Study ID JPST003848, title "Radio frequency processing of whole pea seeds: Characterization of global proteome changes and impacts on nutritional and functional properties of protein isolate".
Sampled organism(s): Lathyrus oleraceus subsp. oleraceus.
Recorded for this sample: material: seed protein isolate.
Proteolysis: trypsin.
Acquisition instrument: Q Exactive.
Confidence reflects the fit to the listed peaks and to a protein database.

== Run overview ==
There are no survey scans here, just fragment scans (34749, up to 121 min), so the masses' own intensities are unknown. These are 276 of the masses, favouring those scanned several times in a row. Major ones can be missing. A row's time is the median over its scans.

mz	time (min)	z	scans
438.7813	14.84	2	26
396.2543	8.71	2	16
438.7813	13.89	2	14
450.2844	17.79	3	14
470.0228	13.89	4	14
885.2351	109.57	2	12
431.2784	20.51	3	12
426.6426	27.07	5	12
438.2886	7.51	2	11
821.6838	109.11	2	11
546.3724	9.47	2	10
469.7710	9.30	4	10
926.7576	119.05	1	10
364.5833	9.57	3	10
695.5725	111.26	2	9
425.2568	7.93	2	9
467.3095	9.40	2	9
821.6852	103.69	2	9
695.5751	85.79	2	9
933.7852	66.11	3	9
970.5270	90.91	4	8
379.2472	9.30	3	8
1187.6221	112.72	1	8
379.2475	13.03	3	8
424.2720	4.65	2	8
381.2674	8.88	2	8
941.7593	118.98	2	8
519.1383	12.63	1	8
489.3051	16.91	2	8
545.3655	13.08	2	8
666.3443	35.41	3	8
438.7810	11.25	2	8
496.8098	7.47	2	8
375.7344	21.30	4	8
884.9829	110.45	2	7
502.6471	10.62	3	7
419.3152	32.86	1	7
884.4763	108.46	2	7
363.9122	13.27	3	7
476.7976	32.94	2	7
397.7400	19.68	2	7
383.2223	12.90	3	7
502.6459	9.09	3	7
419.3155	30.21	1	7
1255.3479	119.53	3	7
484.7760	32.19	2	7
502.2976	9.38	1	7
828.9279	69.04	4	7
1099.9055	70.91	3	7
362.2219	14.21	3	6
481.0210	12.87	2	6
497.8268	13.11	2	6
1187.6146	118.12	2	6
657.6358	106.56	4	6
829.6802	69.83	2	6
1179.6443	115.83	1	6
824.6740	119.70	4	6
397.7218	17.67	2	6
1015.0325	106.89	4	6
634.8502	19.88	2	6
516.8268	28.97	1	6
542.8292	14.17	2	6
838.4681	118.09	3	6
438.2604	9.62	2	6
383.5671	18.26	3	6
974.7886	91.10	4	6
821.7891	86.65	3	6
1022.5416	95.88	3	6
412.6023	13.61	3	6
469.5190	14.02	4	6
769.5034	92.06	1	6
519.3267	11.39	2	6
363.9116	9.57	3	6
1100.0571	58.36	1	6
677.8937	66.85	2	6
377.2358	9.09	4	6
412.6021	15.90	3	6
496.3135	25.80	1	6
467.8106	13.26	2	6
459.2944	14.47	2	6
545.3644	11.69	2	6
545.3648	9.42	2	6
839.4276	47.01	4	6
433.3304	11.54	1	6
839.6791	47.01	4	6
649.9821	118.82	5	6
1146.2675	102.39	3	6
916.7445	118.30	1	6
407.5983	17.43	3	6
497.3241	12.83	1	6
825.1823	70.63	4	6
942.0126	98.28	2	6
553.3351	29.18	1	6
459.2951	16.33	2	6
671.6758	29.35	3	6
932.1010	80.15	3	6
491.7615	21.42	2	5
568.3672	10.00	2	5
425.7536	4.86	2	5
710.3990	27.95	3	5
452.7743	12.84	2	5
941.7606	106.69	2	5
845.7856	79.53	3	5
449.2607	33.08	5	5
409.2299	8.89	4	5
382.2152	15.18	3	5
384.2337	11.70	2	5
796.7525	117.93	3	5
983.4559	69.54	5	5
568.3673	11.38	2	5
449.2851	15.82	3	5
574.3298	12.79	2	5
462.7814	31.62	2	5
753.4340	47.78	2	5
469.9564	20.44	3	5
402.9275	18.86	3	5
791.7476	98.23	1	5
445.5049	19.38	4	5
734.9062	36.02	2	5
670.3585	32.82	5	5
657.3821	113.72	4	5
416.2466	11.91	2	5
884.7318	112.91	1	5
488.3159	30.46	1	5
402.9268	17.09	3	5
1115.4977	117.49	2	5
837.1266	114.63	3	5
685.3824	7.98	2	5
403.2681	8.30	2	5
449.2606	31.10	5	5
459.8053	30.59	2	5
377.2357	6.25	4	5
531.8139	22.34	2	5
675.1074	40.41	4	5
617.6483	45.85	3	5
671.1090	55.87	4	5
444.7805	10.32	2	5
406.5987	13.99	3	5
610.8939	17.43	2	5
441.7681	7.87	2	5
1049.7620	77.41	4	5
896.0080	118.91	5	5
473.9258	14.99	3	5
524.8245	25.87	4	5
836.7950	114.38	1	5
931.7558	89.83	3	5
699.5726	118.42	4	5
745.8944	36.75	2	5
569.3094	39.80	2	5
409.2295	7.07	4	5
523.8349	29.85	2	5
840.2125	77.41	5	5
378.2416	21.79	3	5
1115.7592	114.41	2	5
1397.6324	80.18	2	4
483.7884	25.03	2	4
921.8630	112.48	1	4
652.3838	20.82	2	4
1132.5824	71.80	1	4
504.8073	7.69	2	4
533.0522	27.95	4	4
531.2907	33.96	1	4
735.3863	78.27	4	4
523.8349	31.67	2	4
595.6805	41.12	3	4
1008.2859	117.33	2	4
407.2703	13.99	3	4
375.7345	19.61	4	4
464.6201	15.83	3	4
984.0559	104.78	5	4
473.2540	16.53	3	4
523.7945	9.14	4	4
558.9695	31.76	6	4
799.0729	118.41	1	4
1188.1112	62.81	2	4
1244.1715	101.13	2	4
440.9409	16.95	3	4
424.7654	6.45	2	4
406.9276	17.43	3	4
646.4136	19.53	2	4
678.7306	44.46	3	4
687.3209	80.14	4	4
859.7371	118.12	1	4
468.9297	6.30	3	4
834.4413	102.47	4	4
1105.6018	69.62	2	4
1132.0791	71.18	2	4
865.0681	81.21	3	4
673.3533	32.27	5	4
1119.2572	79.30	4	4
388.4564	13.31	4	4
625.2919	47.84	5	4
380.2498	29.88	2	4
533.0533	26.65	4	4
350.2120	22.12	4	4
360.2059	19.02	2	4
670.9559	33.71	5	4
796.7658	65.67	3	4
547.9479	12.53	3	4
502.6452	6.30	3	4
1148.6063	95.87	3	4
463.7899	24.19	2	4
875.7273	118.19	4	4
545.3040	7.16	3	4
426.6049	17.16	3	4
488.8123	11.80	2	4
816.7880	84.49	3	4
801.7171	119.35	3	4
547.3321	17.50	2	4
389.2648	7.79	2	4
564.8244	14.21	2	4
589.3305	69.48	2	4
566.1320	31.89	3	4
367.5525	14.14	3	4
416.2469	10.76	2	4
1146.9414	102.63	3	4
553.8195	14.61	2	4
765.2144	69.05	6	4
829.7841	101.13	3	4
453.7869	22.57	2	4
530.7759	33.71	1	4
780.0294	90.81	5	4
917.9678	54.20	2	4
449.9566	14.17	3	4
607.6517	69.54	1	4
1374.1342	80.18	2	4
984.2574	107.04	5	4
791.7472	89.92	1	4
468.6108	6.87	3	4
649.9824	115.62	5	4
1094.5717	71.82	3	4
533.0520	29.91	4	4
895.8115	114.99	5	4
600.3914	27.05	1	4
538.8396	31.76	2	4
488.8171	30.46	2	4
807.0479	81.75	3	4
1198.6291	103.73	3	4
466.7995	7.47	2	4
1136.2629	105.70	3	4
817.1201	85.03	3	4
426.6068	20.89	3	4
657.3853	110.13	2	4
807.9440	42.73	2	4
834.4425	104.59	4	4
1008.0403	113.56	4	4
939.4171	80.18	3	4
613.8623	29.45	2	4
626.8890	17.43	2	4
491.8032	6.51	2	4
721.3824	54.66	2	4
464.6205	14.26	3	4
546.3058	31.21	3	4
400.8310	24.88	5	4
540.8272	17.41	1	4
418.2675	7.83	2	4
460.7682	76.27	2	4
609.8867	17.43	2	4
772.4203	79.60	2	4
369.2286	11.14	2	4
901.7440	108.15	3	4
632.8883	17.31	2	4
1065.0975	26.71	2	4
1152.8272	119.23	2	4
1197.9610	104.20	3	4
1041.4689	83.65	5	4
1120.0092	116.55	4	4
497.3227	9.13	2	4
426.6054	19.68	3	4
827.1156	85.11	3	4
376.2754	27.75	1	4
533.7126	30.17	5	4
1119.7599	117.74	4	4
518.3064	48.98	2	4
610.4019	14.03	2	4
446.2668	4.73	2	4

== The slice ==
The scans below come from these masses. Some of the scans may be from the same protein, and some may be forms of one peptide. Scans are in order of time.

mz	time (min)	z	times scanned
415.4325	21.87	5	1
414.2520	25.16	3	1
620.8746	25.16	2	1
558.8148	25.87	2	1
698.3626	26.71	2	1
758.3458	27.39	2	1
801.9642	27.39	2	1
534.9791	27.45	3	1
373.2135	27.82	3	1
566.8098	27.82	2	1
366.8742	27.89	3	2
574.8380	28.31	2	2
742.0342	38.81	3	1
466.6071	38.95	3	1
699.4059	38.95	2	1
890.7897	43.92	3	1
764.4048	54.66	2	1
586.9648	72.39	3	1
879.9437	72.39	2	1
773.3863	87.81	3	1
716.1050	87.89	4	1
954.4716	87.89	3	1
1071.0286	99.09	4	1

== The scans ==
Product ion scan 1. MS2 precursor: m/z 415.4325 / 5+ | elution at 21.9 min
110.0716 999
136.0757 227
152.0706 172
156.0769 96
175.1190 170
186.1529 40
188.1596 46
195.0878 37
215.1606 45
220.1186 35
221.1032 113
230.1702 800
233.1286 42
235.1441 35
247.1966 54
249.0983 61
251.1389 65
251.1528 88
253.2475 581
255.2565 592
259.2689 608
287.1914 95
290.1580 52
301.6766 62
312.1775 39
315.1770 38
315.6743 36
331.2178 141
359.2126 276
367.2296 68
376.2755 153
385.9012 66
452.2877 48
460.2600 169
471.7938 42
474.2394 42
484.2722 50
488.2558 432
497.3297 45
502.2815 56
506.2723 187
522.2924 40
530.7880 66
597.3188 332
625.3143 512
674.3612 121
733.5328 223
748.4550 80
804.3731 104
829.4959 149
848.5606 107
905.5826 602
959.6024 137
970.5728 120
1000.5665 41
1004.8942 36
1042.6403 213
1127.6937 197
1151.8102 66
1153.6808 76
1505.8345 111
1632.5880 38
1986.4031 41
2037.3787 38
Best hit: no reliable match

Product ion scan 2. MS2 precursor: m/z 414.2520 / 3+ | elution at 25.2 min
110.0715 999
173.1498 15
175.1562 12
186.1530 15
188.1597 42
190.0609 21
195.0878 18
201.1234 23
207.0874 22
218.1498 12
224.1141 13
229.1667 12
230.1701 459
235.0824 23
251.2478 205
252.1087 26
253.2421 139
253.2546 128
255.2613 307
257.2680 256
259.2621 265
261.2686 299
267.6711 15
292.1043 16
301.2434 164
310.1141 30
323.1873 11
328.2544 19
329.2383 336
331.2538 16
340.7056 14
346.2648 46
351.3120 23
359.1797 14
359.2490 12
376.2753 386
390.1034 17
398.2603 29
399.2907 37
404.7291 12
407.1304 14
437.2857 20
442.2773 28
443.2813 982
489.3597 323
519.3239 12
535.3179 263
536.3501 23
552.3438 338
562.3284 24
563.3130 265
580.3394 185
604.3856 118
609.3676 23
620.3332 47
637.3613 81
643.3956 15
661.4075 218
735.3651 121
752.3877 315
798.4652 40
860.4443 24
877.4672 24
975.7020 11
Best hit: [TMT6plex]-VNHGDLK[TMT6plex] (confident, 99%)
Marked peaks:
376.2753	y1+
489.3597	y2+
604.3856	y3+
661.4075	y4+
798.4652	y5+
329.2383	b1+
443.2813	b2+
580.3394	b3+
637.3613	b4+
752.3877	b5+
359.2490	y1-NH3+
643.3956	y4-H2O+
562.3284	b3-H2O+
563.3130	b3-NH3+
620.3332	b4-NH3+
735.3651	b5-NH3+
301.2434	a1+
552.3438	a3+
609.3676	a4+
195.0878	internal HG
224.1141	internal NH-CO
252.1087	internal NH
310.1141	internal HGD
110.0715	imm. H
230.1701	cleaved tag

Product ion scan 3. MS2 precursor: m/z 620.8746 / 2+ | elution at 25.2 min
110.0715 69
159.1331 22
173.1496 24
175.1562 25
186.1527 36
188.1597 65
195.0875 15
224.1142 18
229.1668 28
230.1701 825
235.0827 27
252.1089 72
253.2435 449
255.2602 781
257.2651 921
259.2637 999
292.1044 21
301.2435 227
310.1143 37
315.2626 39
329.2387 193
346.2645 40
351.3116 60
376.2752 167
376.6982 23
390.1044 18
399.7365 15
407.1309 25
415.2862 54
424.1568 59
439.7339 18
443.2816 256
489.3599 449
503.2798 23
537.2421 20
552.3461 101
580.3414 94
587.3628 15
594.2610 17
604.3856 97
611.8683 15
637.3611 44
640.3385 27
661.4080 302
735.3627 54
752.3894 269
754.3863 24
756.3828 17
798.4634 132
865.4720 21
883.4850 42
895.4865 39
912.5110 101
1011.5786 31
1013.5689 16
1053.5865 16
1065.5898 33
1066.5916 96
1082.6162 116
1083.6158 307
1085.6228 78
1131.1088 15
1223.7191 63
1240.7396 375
The same neutral mass as scan 2, in a different charge state and at about the same time. Recurring here: that scan's b3+, b4+, b5+, y1+, y2+, y3+, y4+ and y5+.
Best hit: [TMT6plex]-VNHGDLK[TMT6plex] (confident, 99%)
Marked peaks:
376.2752	y1+
489.3599	y2+
604.3856	y3+
661.4080	y4+
798.4634	y5+
399.7365	y5++
912.5110	y6+
329.2387	b1+
443.2816	b2+
580.3414	b3+
637.3611	b4+
752.3894	b5+
376.6982	b5++
865.4720	b6+
587.3628	y3-NH3+
895.4865	y6-NH3+
735.3627	b5-NH3+
301.2435	a1+
415.2862	a2+
552.3461	a3+
611.8683	prec-H2O++
1240.7396	prec+
310.1143	internal HGD
424.1568	internal NHGD
110.0715	imm. H
230.1701	cleaved tag

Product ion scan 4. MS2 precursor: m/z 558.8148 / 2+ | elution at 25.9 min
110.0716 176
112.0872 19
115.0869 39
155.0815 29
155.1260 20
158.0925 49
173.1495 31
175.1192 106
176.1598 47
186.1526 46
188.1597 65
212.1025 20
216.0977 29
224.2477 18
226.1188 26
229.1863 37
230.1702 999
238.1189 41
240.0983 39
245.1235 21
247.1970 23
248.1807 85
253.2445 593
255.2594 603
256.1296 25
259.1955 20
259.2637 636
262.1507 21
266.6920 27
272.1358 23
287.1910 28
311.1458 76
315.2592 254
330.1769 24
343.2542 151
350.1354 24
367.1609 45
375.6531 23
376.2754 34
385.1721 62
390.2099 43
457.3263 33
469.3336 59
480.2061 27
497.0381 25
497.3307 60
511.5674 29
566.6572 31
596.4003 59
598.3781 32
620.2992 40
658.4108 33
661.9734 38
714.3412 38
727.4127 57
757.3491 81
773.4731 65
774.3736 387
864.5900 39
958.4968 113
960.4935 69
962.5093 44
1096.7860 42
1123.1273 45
Best hit: [TMT6plex]-IPGTEQSR (confident, 99%)
Marked peaks:
175.1192	y1+
262.1507	y2+
390.2099	y3+
620.2992	y5+
774.3736	y7+
343.2542	b1+
497.3307	b3+
598.3781	b4+
727.4127	b5+
158.0925	y1-NH3+
245.1235	y2-NH3+
757.3491	y7-NH3+
315.2592	a1+
469.3336	a3+
238.1189	internal PGT-H2O
256.1296	internal PGT
385.1721	internal PGTE
112.0872	imm. R-NH3
230.1702	cleaved tag

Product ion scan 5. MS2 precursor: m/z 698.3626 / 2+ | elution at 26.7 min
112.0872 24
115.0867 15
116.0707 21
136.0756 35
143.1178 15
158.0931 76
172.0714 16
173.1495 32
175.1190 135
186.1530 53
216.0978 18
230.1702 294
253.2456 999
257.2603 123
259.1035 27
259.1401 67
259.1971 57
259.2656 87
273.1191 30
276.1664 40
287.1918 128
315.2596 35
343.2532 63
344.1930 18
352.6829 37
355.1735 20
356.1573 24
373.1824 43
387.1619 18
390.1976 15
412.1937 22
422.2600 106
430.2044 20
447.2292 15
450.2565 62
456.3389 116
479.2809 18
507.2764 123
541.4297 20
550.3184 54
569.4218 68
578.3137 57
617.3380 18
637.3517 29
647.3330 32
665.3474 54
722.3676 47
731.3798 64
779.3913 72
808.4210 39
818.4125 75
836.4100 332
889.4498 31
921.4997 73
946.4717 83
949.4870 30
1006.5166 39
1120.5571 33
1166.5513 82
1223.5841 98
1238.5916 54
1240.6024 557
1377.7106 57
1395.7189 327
Best hit: [TMT6plex]-GYGASGGGIGNTR (confident, 99%)
Marked peaks:
175.1190	y1+
276.1664	y2+
447.2292	y4+
617.3380	y6+
731.3798	y8+
818.4125	y9+
889.4498	y10+
946.4717	y11+
287.1918	b1+
450.2565	b2+
507.2764	b3+
578.3137	b4+
665.3474	b5+
722.3676	b6+
779.3913	b7+
836.4100	b8+
949.4870	b9+
1006.5166	b10+
1120.5571	b11+
158.0931	y1-NH3+
259.1401	y2-NH3+
373.1824	y3-NH3+
430.2044	y4-NH3+
647.3330	b5-H2O+
259.1971	a1+
422.2600	a2+
479.2809	a3+
550.3184	a4+
637.3517	a5+
808.4210	a8+
921.4997	a9+
1395.7189	prec+
172.0714	internal GGG
216.0978	internal GAS
259.1035	internal SGGG
273.1191	internal GNT
112.0872	imm. R-NH3
136.0756	imm. Y
230.1702	cleaved tag

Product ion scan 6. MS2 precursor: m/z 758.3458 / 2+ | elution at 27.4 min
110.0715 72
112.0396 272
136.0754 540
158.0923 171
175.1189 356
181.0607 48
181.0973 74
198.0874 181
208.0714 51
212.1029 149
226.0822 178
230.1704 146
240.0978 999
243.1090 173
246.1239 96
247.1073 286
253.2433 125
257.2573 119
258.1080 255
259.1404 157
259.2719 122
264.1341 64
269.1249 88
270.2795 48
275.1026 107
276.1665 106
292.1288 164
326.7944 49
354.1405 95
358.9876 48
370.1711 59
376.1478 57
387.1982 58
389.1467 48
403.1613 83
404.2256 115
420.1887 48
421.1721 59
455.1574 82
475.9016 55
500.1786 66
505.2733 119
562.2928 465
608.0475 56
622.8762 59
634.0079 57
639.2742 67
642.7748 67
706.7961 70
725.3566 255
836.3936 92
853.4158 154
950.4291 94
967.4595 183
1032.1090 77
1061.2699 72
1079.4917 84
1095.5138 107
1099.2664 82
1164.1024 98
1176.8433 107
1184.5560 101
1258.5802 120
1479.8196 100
Best hit: [Acetyl]-SQYQNQYGTQTR (confident, 99%)
Marked peaks:
175.1189	y1+
276.1665	y2+
404.2256	y3+
505.2733	y4+
562.2928	y5+
725.3566	y6+
853.4158	y7+
967.4595	y8+
1095.5138	y9+
1258.5802	y10+
258.1080	b2+
421.1721	b3+
158.0923	y1-NH3+
259.1404	y2-NH3+
387.1982	y3-NH3+
836.3936	y7-NH3+
950.4291	y8-NH3+
240.0978	b2-H2O+
403.1613	b3-H2O+
243.1090	internal QN
264.1341	internal QY-CO
292.1288	internal QY
420.1887	internal QYQ
136.0754	imm. Y

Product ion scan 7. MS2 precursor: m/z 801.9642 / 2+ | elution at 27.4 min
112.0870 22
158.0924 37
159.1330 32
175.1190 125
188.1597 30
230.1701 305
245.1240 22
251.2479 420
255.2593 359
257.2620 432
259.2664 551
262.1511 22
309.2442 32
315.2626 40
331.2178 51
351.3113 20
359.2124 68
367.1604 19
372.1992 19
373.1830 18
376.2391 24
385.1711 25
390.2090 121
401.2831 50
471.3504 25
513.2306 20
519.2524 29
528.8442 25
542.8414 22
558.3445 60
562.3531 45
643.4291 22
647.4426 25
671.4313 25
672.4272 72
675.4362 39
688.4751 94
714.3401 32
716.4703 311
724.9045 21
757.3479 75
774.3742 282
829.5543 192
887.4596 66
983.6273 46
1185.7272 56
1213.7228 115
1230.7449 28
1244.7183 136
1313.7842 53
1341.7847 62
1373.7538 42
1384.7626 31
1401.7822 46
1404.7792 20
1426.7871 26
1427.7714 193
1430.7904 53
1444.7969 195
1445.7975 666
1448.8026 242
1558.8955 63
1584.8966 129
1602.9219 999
Compared with scan 4, the neutral mass is about 486.30 Da heavier. Shared peaks include scan 4's y1+, y2+, y3+ and y7+. Shifted by that mass: that scan's b1+ to 829.5543 (b3+ here), b3+ to 983.6273 (b5+ here), b5+ to 1213.7228 (b7+ here).
Best hit: [TMT6plex]-EK[TMT6plex]IPGTEQSR (confident, 99%)
Marked peaks:
175.1190	y1+
262.1511	y2+
390.2090	y3+
519.2524	y4+
774.3742	y7+
887.4596	y8+
1244.7183	y9+
359.2124	b1+
716.4703	b2+
829.5543	b3+
983.6273	b5+
542.8414	b6++
1213.7228	b7+
1341.7847	b8+
158.0924	y1-NH3+
245.1240	y2-NH3+
372.1992	y3-H2O+
373.1830	y3-NH3+
757.3479	y7-NH3+
331.2178	a1+
688.4751	a2+
1185.7272	a7+
1313.7842	a8+
1602.9219	prec+
385.1711	internal PGTE
513.2306	internal PGTEQ
112.0870	imm. R-NH3
230.1701	cleaved tag

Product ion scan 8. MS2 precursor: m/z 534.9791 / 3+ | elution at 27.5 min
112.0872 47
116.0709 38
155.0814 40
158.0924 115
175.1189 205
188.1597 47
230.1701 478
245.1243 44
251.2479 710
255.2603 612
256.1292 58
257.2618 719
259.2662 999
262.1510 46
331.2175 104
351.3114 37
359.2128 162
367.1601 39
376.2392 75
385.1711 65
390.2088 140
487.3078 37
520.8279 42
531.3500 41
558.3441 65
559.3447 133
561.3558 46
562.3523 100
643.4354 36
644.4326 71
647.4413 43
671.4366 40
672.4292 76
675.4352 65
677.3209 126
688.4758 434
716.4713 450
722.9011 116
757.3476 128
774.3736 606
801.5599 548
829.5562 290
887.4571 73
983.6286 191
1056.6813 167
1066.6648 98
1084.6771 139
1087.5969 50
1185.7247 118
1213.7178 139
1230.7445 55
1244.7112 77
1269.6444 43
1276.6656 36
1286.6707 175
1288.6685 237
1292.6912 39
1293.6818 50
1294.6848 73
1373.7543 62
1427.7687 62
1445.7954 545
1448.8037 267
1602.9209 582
Same neutral mass as scan 7, at another charge and at about the same time. Recurring here: that scan's b5+, b7+, y1+, y2+, y3+, y7+, y8+ and y9+.
Best hit: [TMT6plex]-EK[TMT6plex]IPGTEQSR (confident, 99%)
Marked peaks:
175.1189	y1+
262.1510	y2+
390.2088	y3+
677.3209	y6+
774.3736	y7+
887.4571	y8+
1244.7112	y9+
359.2128	b1+
716.4713	b2+
829.5562	b3+
983.6286	b5+
1084.6771	b6+
1213.7178	b7+
158.0924	y1-NH3+
245.1243	y2-NH3+
757.3476	y7-NH3+
1066.6648	b6-H2O+
331.2175	a1+
688.4758	a2+
801.5599	a3+
1056.6813	a6+
1185.7247	a7+
1602.9209	prec+
256.1292	internal PGT
385.1711	internal PGTE
112.0872	imm. R-NH3
230.1701	cleaved tag

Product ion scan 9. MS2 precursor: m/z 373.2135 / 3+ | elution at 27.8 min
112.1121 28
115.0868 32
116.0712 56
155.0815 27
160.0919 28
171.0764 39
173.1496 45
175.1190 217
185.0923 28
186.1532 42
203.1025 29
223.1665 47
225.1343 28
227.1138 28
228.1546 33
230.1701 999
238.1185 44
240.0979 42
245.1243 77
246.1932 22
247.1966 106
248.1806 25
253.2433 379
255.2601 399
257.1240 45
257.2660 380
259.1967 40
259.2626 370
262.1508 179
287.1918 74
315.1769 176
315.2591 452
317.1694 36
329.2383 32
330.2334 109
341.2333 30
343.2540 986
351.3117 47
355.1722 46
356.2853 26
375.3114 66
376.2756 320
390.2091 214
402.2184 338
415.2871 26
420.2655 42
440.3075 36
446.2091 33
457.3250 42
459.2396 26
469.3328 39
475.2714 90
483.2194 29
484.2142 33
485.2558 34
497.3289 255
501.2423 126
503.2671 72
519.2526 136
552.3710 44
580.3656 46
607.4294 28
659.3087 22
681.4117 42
Best hit: [TMT6plex]-IPGTEQSR selected as M+1 (confident, 99%)
Marked peaks:
175.1190	y1+
262.1508	y2+
390.2091	y3+
519.2526	y4+
343.2540	b1+
440.3075	b2+
497.3289	b3+
245.1243	y2-NH3+
501.2423	y4-H2O+
659.3087	y6-H2O+
580.3656	b4-H2O+
315.2591	a1+
469.3328	a3+
230.1701	cleaved tag

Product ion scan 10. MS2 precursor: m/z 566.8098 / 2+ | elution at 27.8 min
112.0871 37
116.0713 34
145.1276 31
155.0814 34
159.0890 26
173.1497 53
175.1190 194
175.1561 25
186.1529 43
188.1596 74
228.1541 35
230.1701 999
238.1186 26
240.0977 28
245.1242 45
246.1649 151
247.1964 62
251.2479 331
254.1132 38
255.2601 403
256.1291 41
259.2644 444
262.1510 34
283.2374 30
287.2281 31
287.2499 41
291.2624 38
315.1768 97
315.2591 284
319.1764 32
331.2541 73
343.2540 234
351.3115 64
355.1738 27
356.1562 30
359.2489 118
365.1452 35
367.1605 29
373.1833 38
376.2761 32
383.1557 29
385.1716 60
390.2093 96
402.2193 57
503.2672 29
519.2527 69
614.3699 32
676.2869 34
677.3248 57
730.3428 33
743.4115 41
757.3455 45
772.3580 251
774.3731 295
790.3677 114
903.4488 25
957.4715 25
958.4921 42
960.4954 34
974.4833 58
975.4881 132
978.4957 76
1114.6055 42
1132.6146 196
Relative to scan 4, the neutral mass is about 15.99 Da heavier. Recurring here: that scan's b1+, y1+, y2+ and y3+. Moved by the same mass: that scan's b4+ to 614.3699, b5+ to 743.4115, y7+ to 790.3677.
Best hit: [TMT6plex]-IP[Oxidation]GTEQSR (leaning, 70%); anything else (doubtful, 30%)
Marked peaks:
175.1190	y1+
262.1510	y2+
390.2093	y3+
519.2527	y4+
677.3248	y6+
790.3677	y7+
343.2540	b1+
614.3699	b4+
743.4115	b5+
245.1242	y2-NH3+
373.1833	y3-NH3+
772.3580	y7-H2O+
315.2591	a1+
1132.6146	prec+
112.0871	imm. R-NH3
230.1701	cleaved tag

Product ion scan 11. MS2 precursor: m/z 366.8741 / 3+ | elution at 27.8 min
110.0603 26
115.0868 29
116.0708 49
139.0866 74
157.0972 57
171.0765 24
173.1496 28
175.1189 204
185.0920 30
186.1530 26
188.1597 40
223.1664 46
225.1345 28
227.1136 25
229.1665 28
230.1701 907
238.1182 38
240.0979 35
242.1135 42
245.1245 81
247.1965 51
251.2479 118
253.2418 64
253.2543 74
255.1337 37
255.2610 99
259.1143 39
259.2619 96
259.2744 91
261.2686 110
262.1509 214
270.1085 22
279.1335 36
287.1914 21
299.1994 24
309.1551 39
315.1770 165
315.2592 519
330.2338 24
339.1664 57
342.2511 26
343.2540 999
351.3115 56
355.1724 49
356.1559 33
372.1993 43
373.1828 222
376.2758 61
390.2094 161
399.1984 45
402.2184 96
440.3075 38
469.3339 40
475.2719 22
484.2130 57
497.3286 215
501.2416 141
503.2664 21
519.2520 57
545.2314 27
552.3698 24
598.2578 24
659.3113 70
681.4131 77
Relative to scan 4, the neutral mass is about 18.01 Da lighter. Shared peaks include that scan's b1+, b3+, y1+, y2+ and y3+.
Best hit: [TMT6plex]-IPGT[Dehydrated]EQSR (leaning, 65%); [TMT6plex]-IPGTE[Dehydrated]QSR (doubtful, 25%)
The peaks do not settle the modification site.
Marked peaks for the leading candidate:
175.1189	y1+
262.1509	y2+
390.2094	y3+
519.2520	y4+
659.3113	y6+
343.2540	b1+
440.3075	b2+
497.3286	b3+
245.1245	y2-NH3+
372.1993	y3-H2O+
373.1828	y3-NH3+
501.2416	y4-H2O+
315.2592	a1+
469.3339	a3+
238.1182	internal PGT[Dehydrated]
270.1085	internal GT[Dehydrated]E
230.1701	cleaved tag

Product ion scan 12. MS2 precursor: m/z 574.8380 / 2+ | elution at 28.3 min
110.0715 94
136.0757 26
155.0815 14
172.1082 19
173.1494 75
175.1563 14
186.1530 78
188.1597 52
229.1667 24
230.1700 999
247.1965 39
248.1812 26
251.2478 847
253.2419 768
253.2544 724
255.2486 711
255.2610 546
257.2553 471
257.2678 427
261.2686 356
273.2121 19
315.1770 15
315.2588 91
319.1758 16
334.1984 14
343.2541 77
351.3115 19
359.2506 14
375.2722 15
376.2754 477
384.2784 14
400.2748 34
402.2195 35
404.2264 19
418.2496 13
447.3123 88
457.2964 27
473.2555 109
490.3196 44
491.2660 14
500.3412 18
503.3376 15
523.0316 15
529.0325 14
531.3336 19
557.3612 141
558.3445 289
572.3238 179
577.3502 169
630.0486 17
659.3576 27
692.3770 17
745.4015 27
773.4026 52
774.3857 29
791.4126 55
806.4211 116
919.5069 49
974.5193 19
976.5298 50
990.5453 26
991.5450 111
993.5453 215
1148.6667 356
Best hit: [TMT6plex]-LGGDSNK[TMT6plex] (fairly confident, 90%)
Marked peaks:
376.2754	y1+
490.3196	y2+
577.3502	y3+
692.3770	y4+
806.4211	y6+
343.2541	b1+
400.2748	b2+
457.2964	b3+
572.3238	b4+
659.3576	b5+
773.4026	b6+
359.2506	y1-NH3+
315.2588	a1+
745.4015	a6+
1148.6667	prec+
230.1700	cleaved tag

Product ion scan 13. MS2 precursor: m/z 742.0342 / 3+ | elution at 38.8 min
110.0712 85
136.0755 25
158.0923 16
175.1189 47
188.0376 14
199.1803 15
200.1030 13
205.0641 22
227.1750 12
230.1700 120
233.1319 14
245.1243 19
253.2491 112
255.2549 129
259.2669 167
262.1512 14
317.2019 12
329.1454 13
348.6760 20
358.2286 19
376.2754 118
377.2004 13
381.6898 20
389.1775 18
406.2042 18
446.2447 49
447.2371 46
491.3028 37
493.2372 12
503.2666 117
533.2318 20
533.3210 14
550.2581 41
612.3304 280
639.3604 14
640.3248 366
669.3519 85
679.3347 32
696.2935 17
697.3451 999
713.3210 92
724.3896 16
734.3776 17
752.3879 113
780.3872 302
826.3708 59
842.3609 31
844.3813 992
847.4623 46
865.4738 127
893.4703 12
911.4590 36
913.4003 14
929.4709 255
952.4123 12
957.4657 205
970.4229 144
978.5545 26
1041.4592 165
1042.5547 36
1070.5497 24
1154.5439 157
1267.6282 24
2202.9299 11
Best hit: [TMT6plex]-SEGHGM[Oxidation]IILAGAEYGSGSSR (confident, 99%)
Marked peaks:
175.1189	y1+
262.1512	y2+
406.2042	y4+
493.2372	y5+
550.2581	y6+
713.3210	y7+
842.3609	y8+
913.4003	y9+
970.4229	y10+
1041.4592	y11+
1154.5439	y12+
1267.6282	y13+
317.2019	b1+
446.2447	b2+
503.2666	b3+
640.3248	b4+
697.3451	b5+
844.3813	b6+
957.4657	b7+
1070.5497	b8+
158.0923	y1-NH3+
245.1243	y2-NH3+
389.1775	y4-NH3+
533.2318	y6-NH3+
696.2935	y7-NH3+
952.4123	y10-H2O+
679.3347	b5-H2O+
780.3872	b6-CH4SO+
826.3708	b6-H2O+
893.4703	b7-CH4SO+
612.3304	a4+
669.3519	a5+
929.4709	a7+
1042.5547	a8+
199.1803	internal II-CO
200.1030	internal AGA
205.0641	internal GM[Oxidation]
227.1750	internal II
329.1454	internal AGAE
110.0712	imm. H
136.0755	imm. Y
230.1700	cleaved tag

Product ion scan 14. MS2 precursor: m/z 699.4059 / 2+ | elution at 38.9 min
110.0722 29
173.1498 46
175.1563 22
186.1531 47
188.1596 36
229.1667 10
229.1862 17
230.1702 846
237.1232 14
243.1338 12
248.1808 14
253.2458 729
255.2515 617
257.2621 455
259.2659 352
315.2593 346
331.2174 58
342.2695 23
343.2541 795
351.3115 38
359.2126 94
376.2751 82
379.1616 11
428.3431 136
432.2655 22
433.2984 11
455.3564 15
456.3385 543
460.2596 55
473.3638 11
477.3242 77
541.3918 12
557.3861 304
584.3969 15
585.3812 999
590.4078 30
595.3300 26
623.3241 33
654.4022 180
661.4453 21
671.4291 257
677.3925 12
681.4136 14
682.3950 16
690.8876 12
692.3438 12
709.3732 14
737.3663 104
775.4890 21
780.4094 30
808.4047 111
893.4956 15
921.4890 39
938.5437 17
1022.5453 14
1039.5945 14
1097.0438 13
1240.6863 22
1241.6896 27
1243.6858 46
Best hit: [TMT6plex]-ETYNAITK[TMT6plex] (fairly confident, 90%)
Marked peaks:
376.2751	y1+
477.3242	y2+
590.4078	y3+
661.4453	y4+
775.4890	y5+
938.5437	y6+
1039.5945	y7+
359.2126	b1+
460.2596	b2+
623.3241	b3+
737.3663	b4+
808.4047	b5+
921.4890	b6+
1022.5453	b7+
331.2174	a1+
432.2655	a2+
595.3300	a3+
709.3732	a4+
780.4094	a5+
893.4956	a6+
690.8876	prec-NH3++
230.1702	cleaved tag

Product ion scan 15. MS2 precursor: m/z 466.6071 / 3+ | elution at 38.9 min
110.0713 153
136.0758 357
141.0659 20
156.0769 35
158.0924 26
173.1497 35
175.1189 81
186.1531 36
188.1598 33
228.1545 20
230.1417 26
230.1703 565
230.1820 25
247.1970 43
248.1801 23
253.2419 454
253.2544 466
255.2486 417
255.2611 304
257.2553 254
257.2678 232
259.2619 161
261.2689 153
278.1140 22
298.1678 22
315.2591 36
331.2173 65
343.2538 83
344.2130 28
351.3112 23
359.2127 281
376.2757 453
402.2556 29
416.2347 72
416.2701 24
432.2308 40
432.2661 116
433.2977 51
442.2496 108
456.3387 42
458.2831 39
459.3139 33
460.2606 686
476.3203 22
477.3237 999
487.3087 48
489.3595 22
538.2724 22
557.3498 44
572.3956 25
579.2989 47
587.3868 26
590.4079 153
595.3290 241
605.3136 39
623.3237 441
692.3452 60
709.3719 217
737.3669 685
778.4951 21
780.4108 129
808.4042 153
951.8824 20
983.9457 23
The same neutral mass as scan 14, at another charge and at about the same time. Shared peaks include that scan's b1+, b2+, b3+, b4+, b5+, y1+, y2+ and y3+.
Best hit: [TMT6plex]-ETYNAITK[TMT6plex] (confident, 99%)
Marked peaks:
376.2757	y1+
477.3237	y2+
590.4079	y3+
359.2127	b1+
460.2606	b2+
623.3237	b3+
737.3669	b4+
808.4042	b5+
459.3139	y2-H2O+
572.3956	y3-H2O+
442.2496	b2-H2O+
605.3136	b3-H2O+
331.2173	a1+
432.2661	a2+
595.3290	a3+
709.3719	a4+
780.4108	a5+
278.1140	internal YN
136.0758	imm. Y
230.1703	cleaved tag

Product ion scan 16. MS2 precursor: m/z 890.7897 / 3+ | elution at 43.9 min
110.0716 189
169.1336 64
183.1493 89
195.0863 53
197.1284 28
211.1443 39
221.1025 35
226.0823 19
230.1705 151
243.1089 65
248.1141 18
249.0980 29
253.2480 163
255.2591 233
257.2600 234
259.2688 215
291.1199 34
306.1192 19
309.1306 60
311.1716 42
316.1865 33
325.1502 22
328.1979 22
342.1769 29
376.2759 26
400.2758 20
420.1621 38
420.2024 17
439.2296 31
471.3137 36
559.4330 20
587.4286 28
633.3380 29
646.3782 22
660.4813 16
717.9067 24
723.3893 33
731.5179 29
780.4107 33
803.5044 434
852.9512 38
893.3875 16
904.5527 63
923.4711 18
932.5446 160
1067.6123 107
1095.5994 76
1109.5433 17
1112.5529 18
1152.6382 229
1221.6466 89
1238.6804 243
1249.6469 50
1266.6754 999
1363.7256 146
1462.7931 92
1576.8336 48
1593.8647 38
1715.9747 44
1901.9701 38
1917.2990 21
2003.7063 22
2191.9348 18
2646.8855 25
Best hit: [TMT6plex]-K[TMT6plex]TDEYGNPVNQVDQHGNPIS (confident, 99%)
Marked peaks:
316.1865	y3+
587.4286	b1+
803.5044	b3+
932.5446	b4+
1095.5994	b5+
1152.6382	b6+
1266.6754	b7+
1363.7256	b8+
1462.7931	b9+
1576.8336	b10+
852.9512	b11++
1249.6469	b7-NH3+
723.3893	b9-NH3++
780.4107	b10-NH3++
1901.9701	b13-NH3+
1112.5529	b16-NH3++
559.4330	a1+
660.4813	a2+
904.5527	a4+
1067.6123	a5+
1238.6804	a7+
169.1336	internal PV-CO
183.1493	internal PI-CO
195.0863	internal HG
197.1284	internal PV
211.1443	internal PI
243.1089	internal NQ
309.1306	internal HGN
311.1716	internal NPV
342.1769	internal VNQ
439.2296	internal PVNQ
110.0716	imm. H
230.1705	cleaved tag

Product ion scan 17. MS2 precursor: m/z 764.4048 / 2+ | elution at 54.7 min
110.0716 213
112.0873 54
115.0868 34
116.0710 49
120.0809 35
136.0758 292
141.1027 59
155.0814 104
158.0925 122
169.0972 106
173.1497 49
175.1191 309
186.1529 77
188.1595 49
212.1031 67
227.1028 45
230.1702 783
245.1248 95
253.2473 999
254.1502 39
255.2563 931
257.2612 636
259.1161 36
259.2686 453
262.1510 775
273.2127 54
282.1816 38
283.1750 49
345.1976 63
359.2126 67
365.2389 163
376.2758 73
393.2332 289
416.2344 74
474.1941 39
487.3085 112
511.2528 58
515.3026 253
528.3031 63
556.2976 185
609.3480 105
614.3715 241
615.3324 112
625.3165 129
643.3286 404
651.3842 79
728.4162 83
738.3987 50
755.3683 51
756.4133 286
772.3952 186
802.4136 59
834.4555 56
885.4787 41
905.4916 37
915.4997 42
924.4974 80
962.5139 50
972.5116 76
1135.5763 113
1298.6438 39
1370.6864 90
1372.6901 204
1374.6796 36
Best hit: [TMT6plex]-YYSLPALNDSR (confident, 99%)
Marked peaks:
175.1191	y1+
262.1510	y2+
772.3952	y7+
885.4787	y8+
972.5116	y9+
1135.5763	y10+
393.2332	b1+
556.2976	b2+
643.3286	b3+
756.4133	b4+
924.4974	b6+
158.0925	y1-NH3+
245.1248	y2-NH3+
474.1941	y4-NH3+
755.3683	y7-NH3+
625.3165	b3-H2O+
738.3987	b4-H2O+
365.2389	a1+
528.3031	a2+
615.3324	a3+
728.4162	a4+
282.1816	internal LPA
511.2528	internal PALND
112.0873	imm. R-NH3
136.0758	imm. Y
230.1702	cleaved tag

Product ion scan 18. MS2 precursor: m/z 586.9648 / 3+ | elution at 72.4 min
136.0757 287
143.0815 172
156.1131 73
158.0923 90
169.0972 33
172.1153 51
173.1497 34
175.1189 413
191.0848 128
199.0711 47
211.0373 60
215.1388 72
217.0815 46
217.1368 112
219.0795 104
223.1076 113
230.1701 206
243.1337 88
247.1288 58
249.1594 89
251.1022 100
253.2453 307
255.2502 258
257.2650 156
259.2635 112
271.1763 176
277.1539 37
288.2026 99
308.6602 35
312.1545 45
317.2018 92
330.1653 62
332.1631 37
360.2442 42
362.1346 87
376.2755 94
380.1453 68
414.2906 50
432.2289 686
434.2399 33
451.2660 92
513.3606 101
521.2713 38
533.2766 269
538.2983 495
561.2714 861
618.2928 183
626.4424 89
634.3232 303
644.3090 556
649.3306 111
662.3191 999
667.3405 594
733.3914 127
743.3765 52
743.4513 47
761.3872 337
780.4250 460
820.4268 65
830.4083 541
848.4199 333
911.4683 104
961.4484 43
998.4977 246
Best hit: [TMT6plex]-SDETVSMIESYLR (confident, 99%)
Marked peaks:
175.1189	y1+
288.2026	y2+
451.2660	y3+
538.2983	y4+
667.3405	y5+
780.4250	y6+
911.4683	y7+
998.4977	y8+
317.2018	b1+
432.2289	b2+
561.2714	b3+
662.3191	b4+
761.3872	b5+
848.4199	b6+
158.0923	y1-NH3+
271.1763	y2-NH3+
434.2399	y3-NH3+
521.2713	y4-NH3+
649.3306	y5-H2O+
644.3090	b4-H2O+
743.3765	b5-H2O+
830.4083	b6-H2O+
961.4484	b7-H2O+
533.2766	a3+
634.3232	a4+
733.3914	a5+
820.4268	a6+
191.0848	internal SM-CO
199.0711	internal ES-H2O
215.1388	internal IE-CO
217.0815	internal ES
219.0795	internal SM
223.1076	internal SY-CO
243.1337	internal IE
249.1594	internal YL-CO
251.1022	internal SY
277.1539	internal YL
312.1545	internal ETV-H2O
330.1653	internal ETV
332.1631	internal SMI
362.1346	internal ESY-H2O
380.1453	internal ESY
136.0757	imm. Y
230.1701	cleaved tag

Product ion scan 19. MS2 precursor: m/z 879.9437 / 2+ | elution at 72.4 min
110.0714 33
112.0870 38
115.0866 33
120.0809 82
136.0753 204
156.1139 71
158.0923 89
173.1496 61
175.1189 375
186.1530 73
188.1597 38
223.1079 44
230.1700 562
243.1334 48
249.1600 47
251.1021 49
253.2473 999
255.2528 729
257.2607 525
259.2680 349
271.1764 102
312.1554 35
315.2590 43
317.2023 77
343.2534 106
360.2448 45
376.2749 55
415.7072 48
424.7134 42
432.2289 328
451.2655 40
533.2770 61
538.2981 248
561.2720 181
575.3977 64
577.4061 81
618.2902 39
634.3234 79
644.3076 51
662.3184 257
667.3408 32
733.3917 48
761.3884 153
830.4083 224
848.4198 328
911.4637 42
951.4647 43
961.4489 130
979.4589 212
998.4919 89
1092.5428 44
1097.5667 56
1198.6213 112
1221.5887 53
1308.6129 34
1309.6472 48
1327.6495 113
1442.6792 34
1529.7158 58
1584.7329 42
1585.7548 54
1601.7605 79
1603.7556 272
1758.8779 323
Same neutral mass as scan 18, in a different charge state and at about the same time. Shared peaks include that scan's b5+, b6+, y1+, y3+, y4+, y5+, y7+ and y8+.
Best hit: [TMT6plex]-SDETVSMIESYLR (confident, 99%)
Marked peaks:
175.1189	y1+
451.2655	y3+
538.2981	y4+
667.3408	y5+
911.4637	y7+
998.4919	y8+
1097.5667	y9+
1198.6213	y10+
1327.6495	y11+
1442.6792	y12+
317.2023	b1+
432.2289	b2+
561.2720	b3+
662.3184	b4+
761.3884	b5+
848.4198	b6+
979.4589	b7+
1092.5428	b8+
1221.5887	b9+
1308.6129	b10+
158.0923	y1-NH3+
271.1764	y2-NH3+
1309.6472	y11-H2O+
644.3076	b4-H2O+
830.4083	b6-H2O+
961.4489	b7-H2O+
533.2770	a3+
634.3234	a4+
733.3917	a5+
951.4647	a7+
1758.8779	prec+
223.1079	internal SY-CO
243.1334	internal IE
251.1021	internal SY
112.0870	imm. R-NH3
136.0753	imm. Y
230.1700	cleaved tag

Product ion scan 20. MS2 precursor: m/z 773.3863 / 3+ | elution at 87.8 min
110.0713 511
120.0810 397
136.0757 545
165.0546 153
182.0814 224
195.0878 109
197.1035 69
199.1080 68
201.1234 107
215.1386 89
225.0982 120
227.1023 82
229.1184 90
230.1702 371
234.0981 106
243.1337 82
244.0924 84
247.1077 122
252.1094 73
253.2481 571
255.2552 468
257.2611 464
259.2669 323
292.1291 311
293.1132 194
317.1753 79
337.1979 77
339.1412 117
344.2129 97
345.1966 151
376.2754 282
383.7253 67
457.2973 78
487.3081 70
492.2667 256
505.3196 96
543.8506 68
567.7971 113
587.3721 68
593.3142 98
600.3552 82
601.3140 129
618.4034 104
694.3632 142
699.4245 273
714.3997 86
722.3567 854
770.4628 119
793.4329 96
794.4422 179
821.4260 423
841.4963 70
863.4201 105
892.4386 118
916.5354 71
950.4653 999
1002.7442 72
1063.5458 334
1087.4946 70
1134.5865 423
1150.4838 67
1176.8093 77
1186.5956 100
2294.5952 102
Best hit: [TMT6plex]-FDTEVELAYFSHGGILQY (confident, 98%)
Marked peaks:
182.0814	y1+
492.2667	b2+
593.3142	b3+
722.3567	b4+
821.4260	b5+
950.4653	b6+
1063.5458	b7+
1134.5865	b8+
863.4201	b13++
292.1291	y2-H2O+
293.1132	y2-NH3+
694.3632	a4+
793.4329	a5+
195.0878	internal HG
197.1035	internal SH-CO
201.1234	internal EV-CO
215.1386	internal EL-CO
225.0982	internal SH
229.1184	internal EV
243.1337	internal EL
252.1094	internal HGG
339.1412	internal SHGG
110.0713	imm. H
120.0810	imm. F
136.0757	imm. Y
230.1702	cleaved tag

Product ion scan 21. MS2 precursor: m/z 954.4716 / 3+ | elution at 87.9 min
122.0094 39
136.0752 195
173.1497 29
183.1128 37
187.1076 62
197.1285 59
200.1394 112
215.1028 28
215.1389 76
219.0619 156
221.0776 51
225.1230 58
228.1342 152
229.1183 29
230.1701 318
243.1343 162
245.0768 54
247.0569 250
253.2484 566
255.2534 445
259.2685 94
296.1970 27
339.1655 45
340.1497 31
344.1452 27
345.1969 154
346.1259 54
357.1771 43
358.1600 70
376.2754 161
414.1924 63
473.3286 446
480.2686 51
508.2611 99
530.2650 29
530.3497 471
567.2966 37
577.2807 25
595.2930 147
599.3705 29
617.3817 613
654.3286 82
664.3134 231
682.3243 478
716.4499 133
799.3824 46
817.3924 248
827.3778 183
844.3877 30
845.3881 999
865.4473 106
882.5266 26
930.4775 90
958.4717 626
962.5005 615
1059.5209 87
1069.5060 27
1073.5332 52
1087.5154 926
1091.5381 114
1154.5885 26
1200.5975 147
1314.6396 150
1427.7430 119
Best hit: [+229.1629]-DYSSYLELNLEDVEPC[+45.9877]VSGPK[+229.1629] (fairly confident, 90%)
Marked peaks:
376.2754	y1+
473.3286	y2+
530.3497	y3+
617.3817	y4+
716.4499	y5+
865.4473	y6+
962.5005	y7+
1091.5381	y8+
345.1969	b1+
508.2611	b2+
595.2930	b3+
682.3243	b4+
845.3881	b5+
958.4717	b6+
1087.5154	b7+
1200.5975	b8+
1314.6396	b9+
599.3705	y4-H2O+
1073.5332	y8-H2O+
577.2807	b3-H2O+
664.3134	b4-H2O+
827.3778	b5-H2O+
1069.5060	b7-H2O+
480.2686	a2+
567.2966	a3+
654.3286	a4+
817.3924	a5+
930.4775	a6+
1059.5209	a7+
187.1076	internal VS
200.1394	internal LN-CO
215.1028	internal DV
215.1389	internal LE-CO
219.0619	internal PC[+45.9877]-CO
225.1230	internal LE-H2O
228.1342	internal LN
229.1183	internal VE
243.1343	internal LE
245.0768	internal ED
247.0569	internal PC[+45.9877]
339.1655	internal ELN-H2O
340.1497	internal LED-H2O
344.1452	internal EDV
346.1259	internal PC[+45.9877]V
357.1771	internal ELN
358.1600	internal LED
136.0752	imm. Y
230.1701	cleaved tag

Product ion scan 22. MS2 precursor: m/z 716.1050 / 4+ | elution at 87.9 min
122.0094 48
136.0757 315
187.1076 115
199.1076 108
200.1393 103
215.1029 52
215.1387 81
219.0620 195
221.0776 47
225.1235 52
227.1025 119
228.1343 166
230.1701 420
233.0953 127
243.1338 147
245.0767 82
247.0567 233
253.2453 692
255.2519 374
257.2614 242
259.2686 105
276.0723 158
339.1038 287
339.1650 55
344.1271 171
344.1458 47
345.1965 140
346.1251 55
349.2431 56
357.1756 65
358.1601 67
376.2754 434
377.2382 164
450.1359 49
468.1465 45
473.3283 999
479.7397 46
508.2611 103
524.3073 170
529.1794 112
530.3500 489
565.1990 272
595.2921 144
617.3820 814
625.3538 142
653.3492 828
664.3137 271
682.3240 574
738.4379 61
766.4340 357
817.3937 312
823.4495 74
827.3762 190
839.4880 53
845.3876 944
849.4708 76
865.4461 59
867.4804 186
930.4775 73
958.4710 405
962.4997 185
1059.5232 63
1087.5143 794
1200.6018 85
Same neutral mass as scan 21, in a different charge state and at about the same time. Recurring here: that scan's b7+, b8+, y1+, y2+, y3+, y4+, y6+ and y7+.
Best hit: [+229.1629]-DYSSYLELNLEDVEPC[+45.9877]VSGPK[+229.1629] (fairly confident, 90%)
Marked peaks:
376.2754	y1+
473.3283	y2+
530.3500	y3+
617.3820	y4+
865.4461	y6+
962.4997	y7+
345.1965	b1+
508.2611	b2+
595.2921	b3+
682.3240	b4+
845.3876	b5+
958.4710	b6+
1087.5143	b7+
1200.6018	b8+
664.3137	b4-H2O+
827.3762	b5-H2O+
817.3937	a5+
930.4775	a6+
1059.5232	a7+
187.1076	internal VS
199.1076	internal EP-CO
200.1393	internal LN-CO
215.1029	internal DV
215.1387	internal LE-CO
219.0620	internal PC[+45.9877]-CO
225.1235	internal LE-H2O
227.1025	internal EP
228.1343	internal LN
243.1338	internal LE
245.0767	internal ED
247.0567	internal PC[+45.9877]
339.1650	internal ELN-H2O
344.1458	internal EDV
346.1251	internal PC[+45.9877]V
357.1756	internal ELN
358.1601	internal LED
136.0757	imm. Y
230.1701	cleaved tag

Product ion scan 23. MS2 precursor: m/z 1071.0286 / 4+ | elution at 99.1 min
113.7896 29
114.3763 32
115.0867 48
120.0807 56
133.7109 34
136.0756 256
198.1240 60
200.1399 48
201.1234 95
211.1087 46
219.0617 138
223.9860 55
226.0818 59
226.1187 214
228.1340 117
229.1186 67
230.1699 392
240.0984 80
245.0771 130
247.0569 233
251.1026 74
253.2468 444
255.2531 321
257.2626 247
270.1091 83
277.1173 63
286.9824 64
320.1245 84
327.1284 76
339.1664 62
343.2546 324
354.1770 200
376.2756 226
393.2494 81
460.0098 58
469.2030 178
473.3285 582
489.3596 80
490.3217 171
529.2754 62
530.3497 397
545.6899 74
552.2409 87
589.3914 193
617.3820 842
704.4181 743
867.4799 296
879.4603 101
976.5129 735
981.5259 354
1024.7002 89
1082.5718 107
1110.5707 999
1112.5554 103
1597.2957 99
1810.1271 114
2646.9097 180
Best hit: [+229.1629]-LFVDYNEPQQDTAYSSYLELNLDEVEPC[+45.9877]ISGPK[+229.1629] (fairly confident, 90%)
Marked peaks:
376.2756	y1+
473.3285	y2+
530.3497	y3+
617.3820	y4+
879.4603	y6+
976.5129	y7+
343.2546	b1+
490.3217	b2+
589.3914	b3+
704.4181	b4+
867.4799	b5+
981.5259	b6+
1110.5707	b7+
1082.5718	a7+
198.1240	internal PQ-CO
200.1399	internal LN-CO
201.1234	internal IS
219.0617	internal PC[+45.9877]-CO
226.1187	internal PQ
228.1340	internal LN
229.1186	internal LD
245.0771	internal DE
247.0569	internal PC[+45.9877]
251.1026	internal YS
354.1770	internal PQQ
469.2030	internal NEPQ
120.0807	imm. F
136.0756	imm. Y
230.1699	cleaved tag

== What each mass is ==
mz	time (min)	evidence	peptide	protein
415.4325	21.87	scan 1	no label	-
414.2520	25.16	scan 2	[TMT6plex]-VNHGDLK[TMT6plex]	Dehydrin (A0A9D4YMF5)
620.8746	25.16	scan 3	[TMT6plex]-VNHGDLK[TMT6plex]	Dehydrin (A0A9D4YMF5)
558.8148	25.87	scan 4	[TMT6plex]-IPGTEQSR	Dehydrin (A0A9D4YMF5) (or a close relative)
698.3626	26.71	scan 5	[TMT6plex]-GYGASGGGIGNTR	Dehydrin (A0A9D4YMF5)
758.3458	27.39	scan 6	[Acetyl]-SQYQNQYGTQTR	Dehydrin (A0A9D4YMF5)
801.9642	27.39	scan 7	[TMT6plex]-EK[TMT6plex]IPGTEQSR	Dehydrin (A0A9D4YMF5) (or a close relative)
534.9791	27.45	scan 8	[TMT6plex]-EK[TMT6plex]IPGTEQSR	Dehydrin (A0A9D4YMF5) (or a close relative)
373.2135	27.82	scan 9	[TMT6plex]-IPGTEQSR selected as M+1	Dehydrin (A0A9D4YMF5) (or a close relative)
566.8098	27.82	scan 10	[TMT6plex]-IP[Oxidation]GTEQSR (uncertain)	Dehydrin (A0A9D4YMF5) (or a close relative), if the peptide is right
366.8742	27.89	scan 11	[TMT6plex]-IPGT[Dehydrated]EQSR (site uncertain)	Dehydrin (A0A9D4YMF5) (or a close relative)
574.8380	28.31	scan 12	[TMT6plex]-LGGDSNK[TMT6plex]	Aconitate hydratase (A0A9D4YK54)
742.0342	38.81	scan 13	[TMT6plex]-SEGHGM[Oxidation]IILAGAEYGSGSSR	Aconitate hydratase (A0A9D4YK54)
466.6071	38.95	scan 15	[TMT6plex]-ETYNAITK[TMT6plex]	Aconitate hydratase (A0A9D4YK54)
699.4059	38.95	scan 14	[TMT6plex]-ETYNAITK[TMT6plex]	Aconitate hydratase (A0A9D4YK54)
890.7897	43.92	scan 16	[TMT6plex]-K[TMT6plex]TDEYGNPVNQVDQHGNPIS	Dehydrin (A0A9D4YMF5)
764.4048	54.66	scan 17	[TMT6plex]-YYSLPALNDSR	Aconitate hydratase (A0A9D4YK54)
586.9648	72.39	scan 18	[TMT6plex]-SDETVSMIESYLR	Aconitate hydratase (A0A9D4YK54)
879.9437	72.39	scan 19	[TMT6plex]-SDETVSMIESYLR	Aconitate hydratase (A0A9D4YK54)
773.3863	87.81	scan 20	[TMT6plex]-FDTEVELAYFSHGGILQY	Aconitate hydratase (A0A9D4YK54)
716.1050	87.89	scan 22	[+229.1629]-DYSSYLELNLEDVEPC[+45.9877]VSGPK[+229.1629]	Aconitate hydratase (A0A9D4YK54)
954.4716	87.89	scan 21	[+229.1629]-DYSSYLELNLEDVEPC[+45.9877]VSGPK[+229.1629]	Aconitate hydratase (A0A9D4YK54)
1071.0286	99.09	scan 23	[+229.1629]-LFVDYNEPQQDTAYSSYLELNLDEVEPC[+45.9877]ISGPK[+229.1629]	a variant or close relative of Aconitate hydratase (A0A9D4YK54)

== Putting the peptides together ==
- Scans 2, 3, 4, 5, 6, 7, 8, 9, 11 and 16: 6 peptides of Dehydrin (KIW84_011009, A0A9D4YMF5). These scans cover residues 2-33, 131-140, 160-172 and 209-215 of its 324 residues. 2 of the peptides could also come from a close relative. Scan 10 may belong here too.
- Scans 12, 13, 14, 15, 17, 18, 19, 20, 21, 22 and 23: 8 peptides of Aconitate hydratase (KIW84_024425, A0A9D4YK54) or of its close relatives.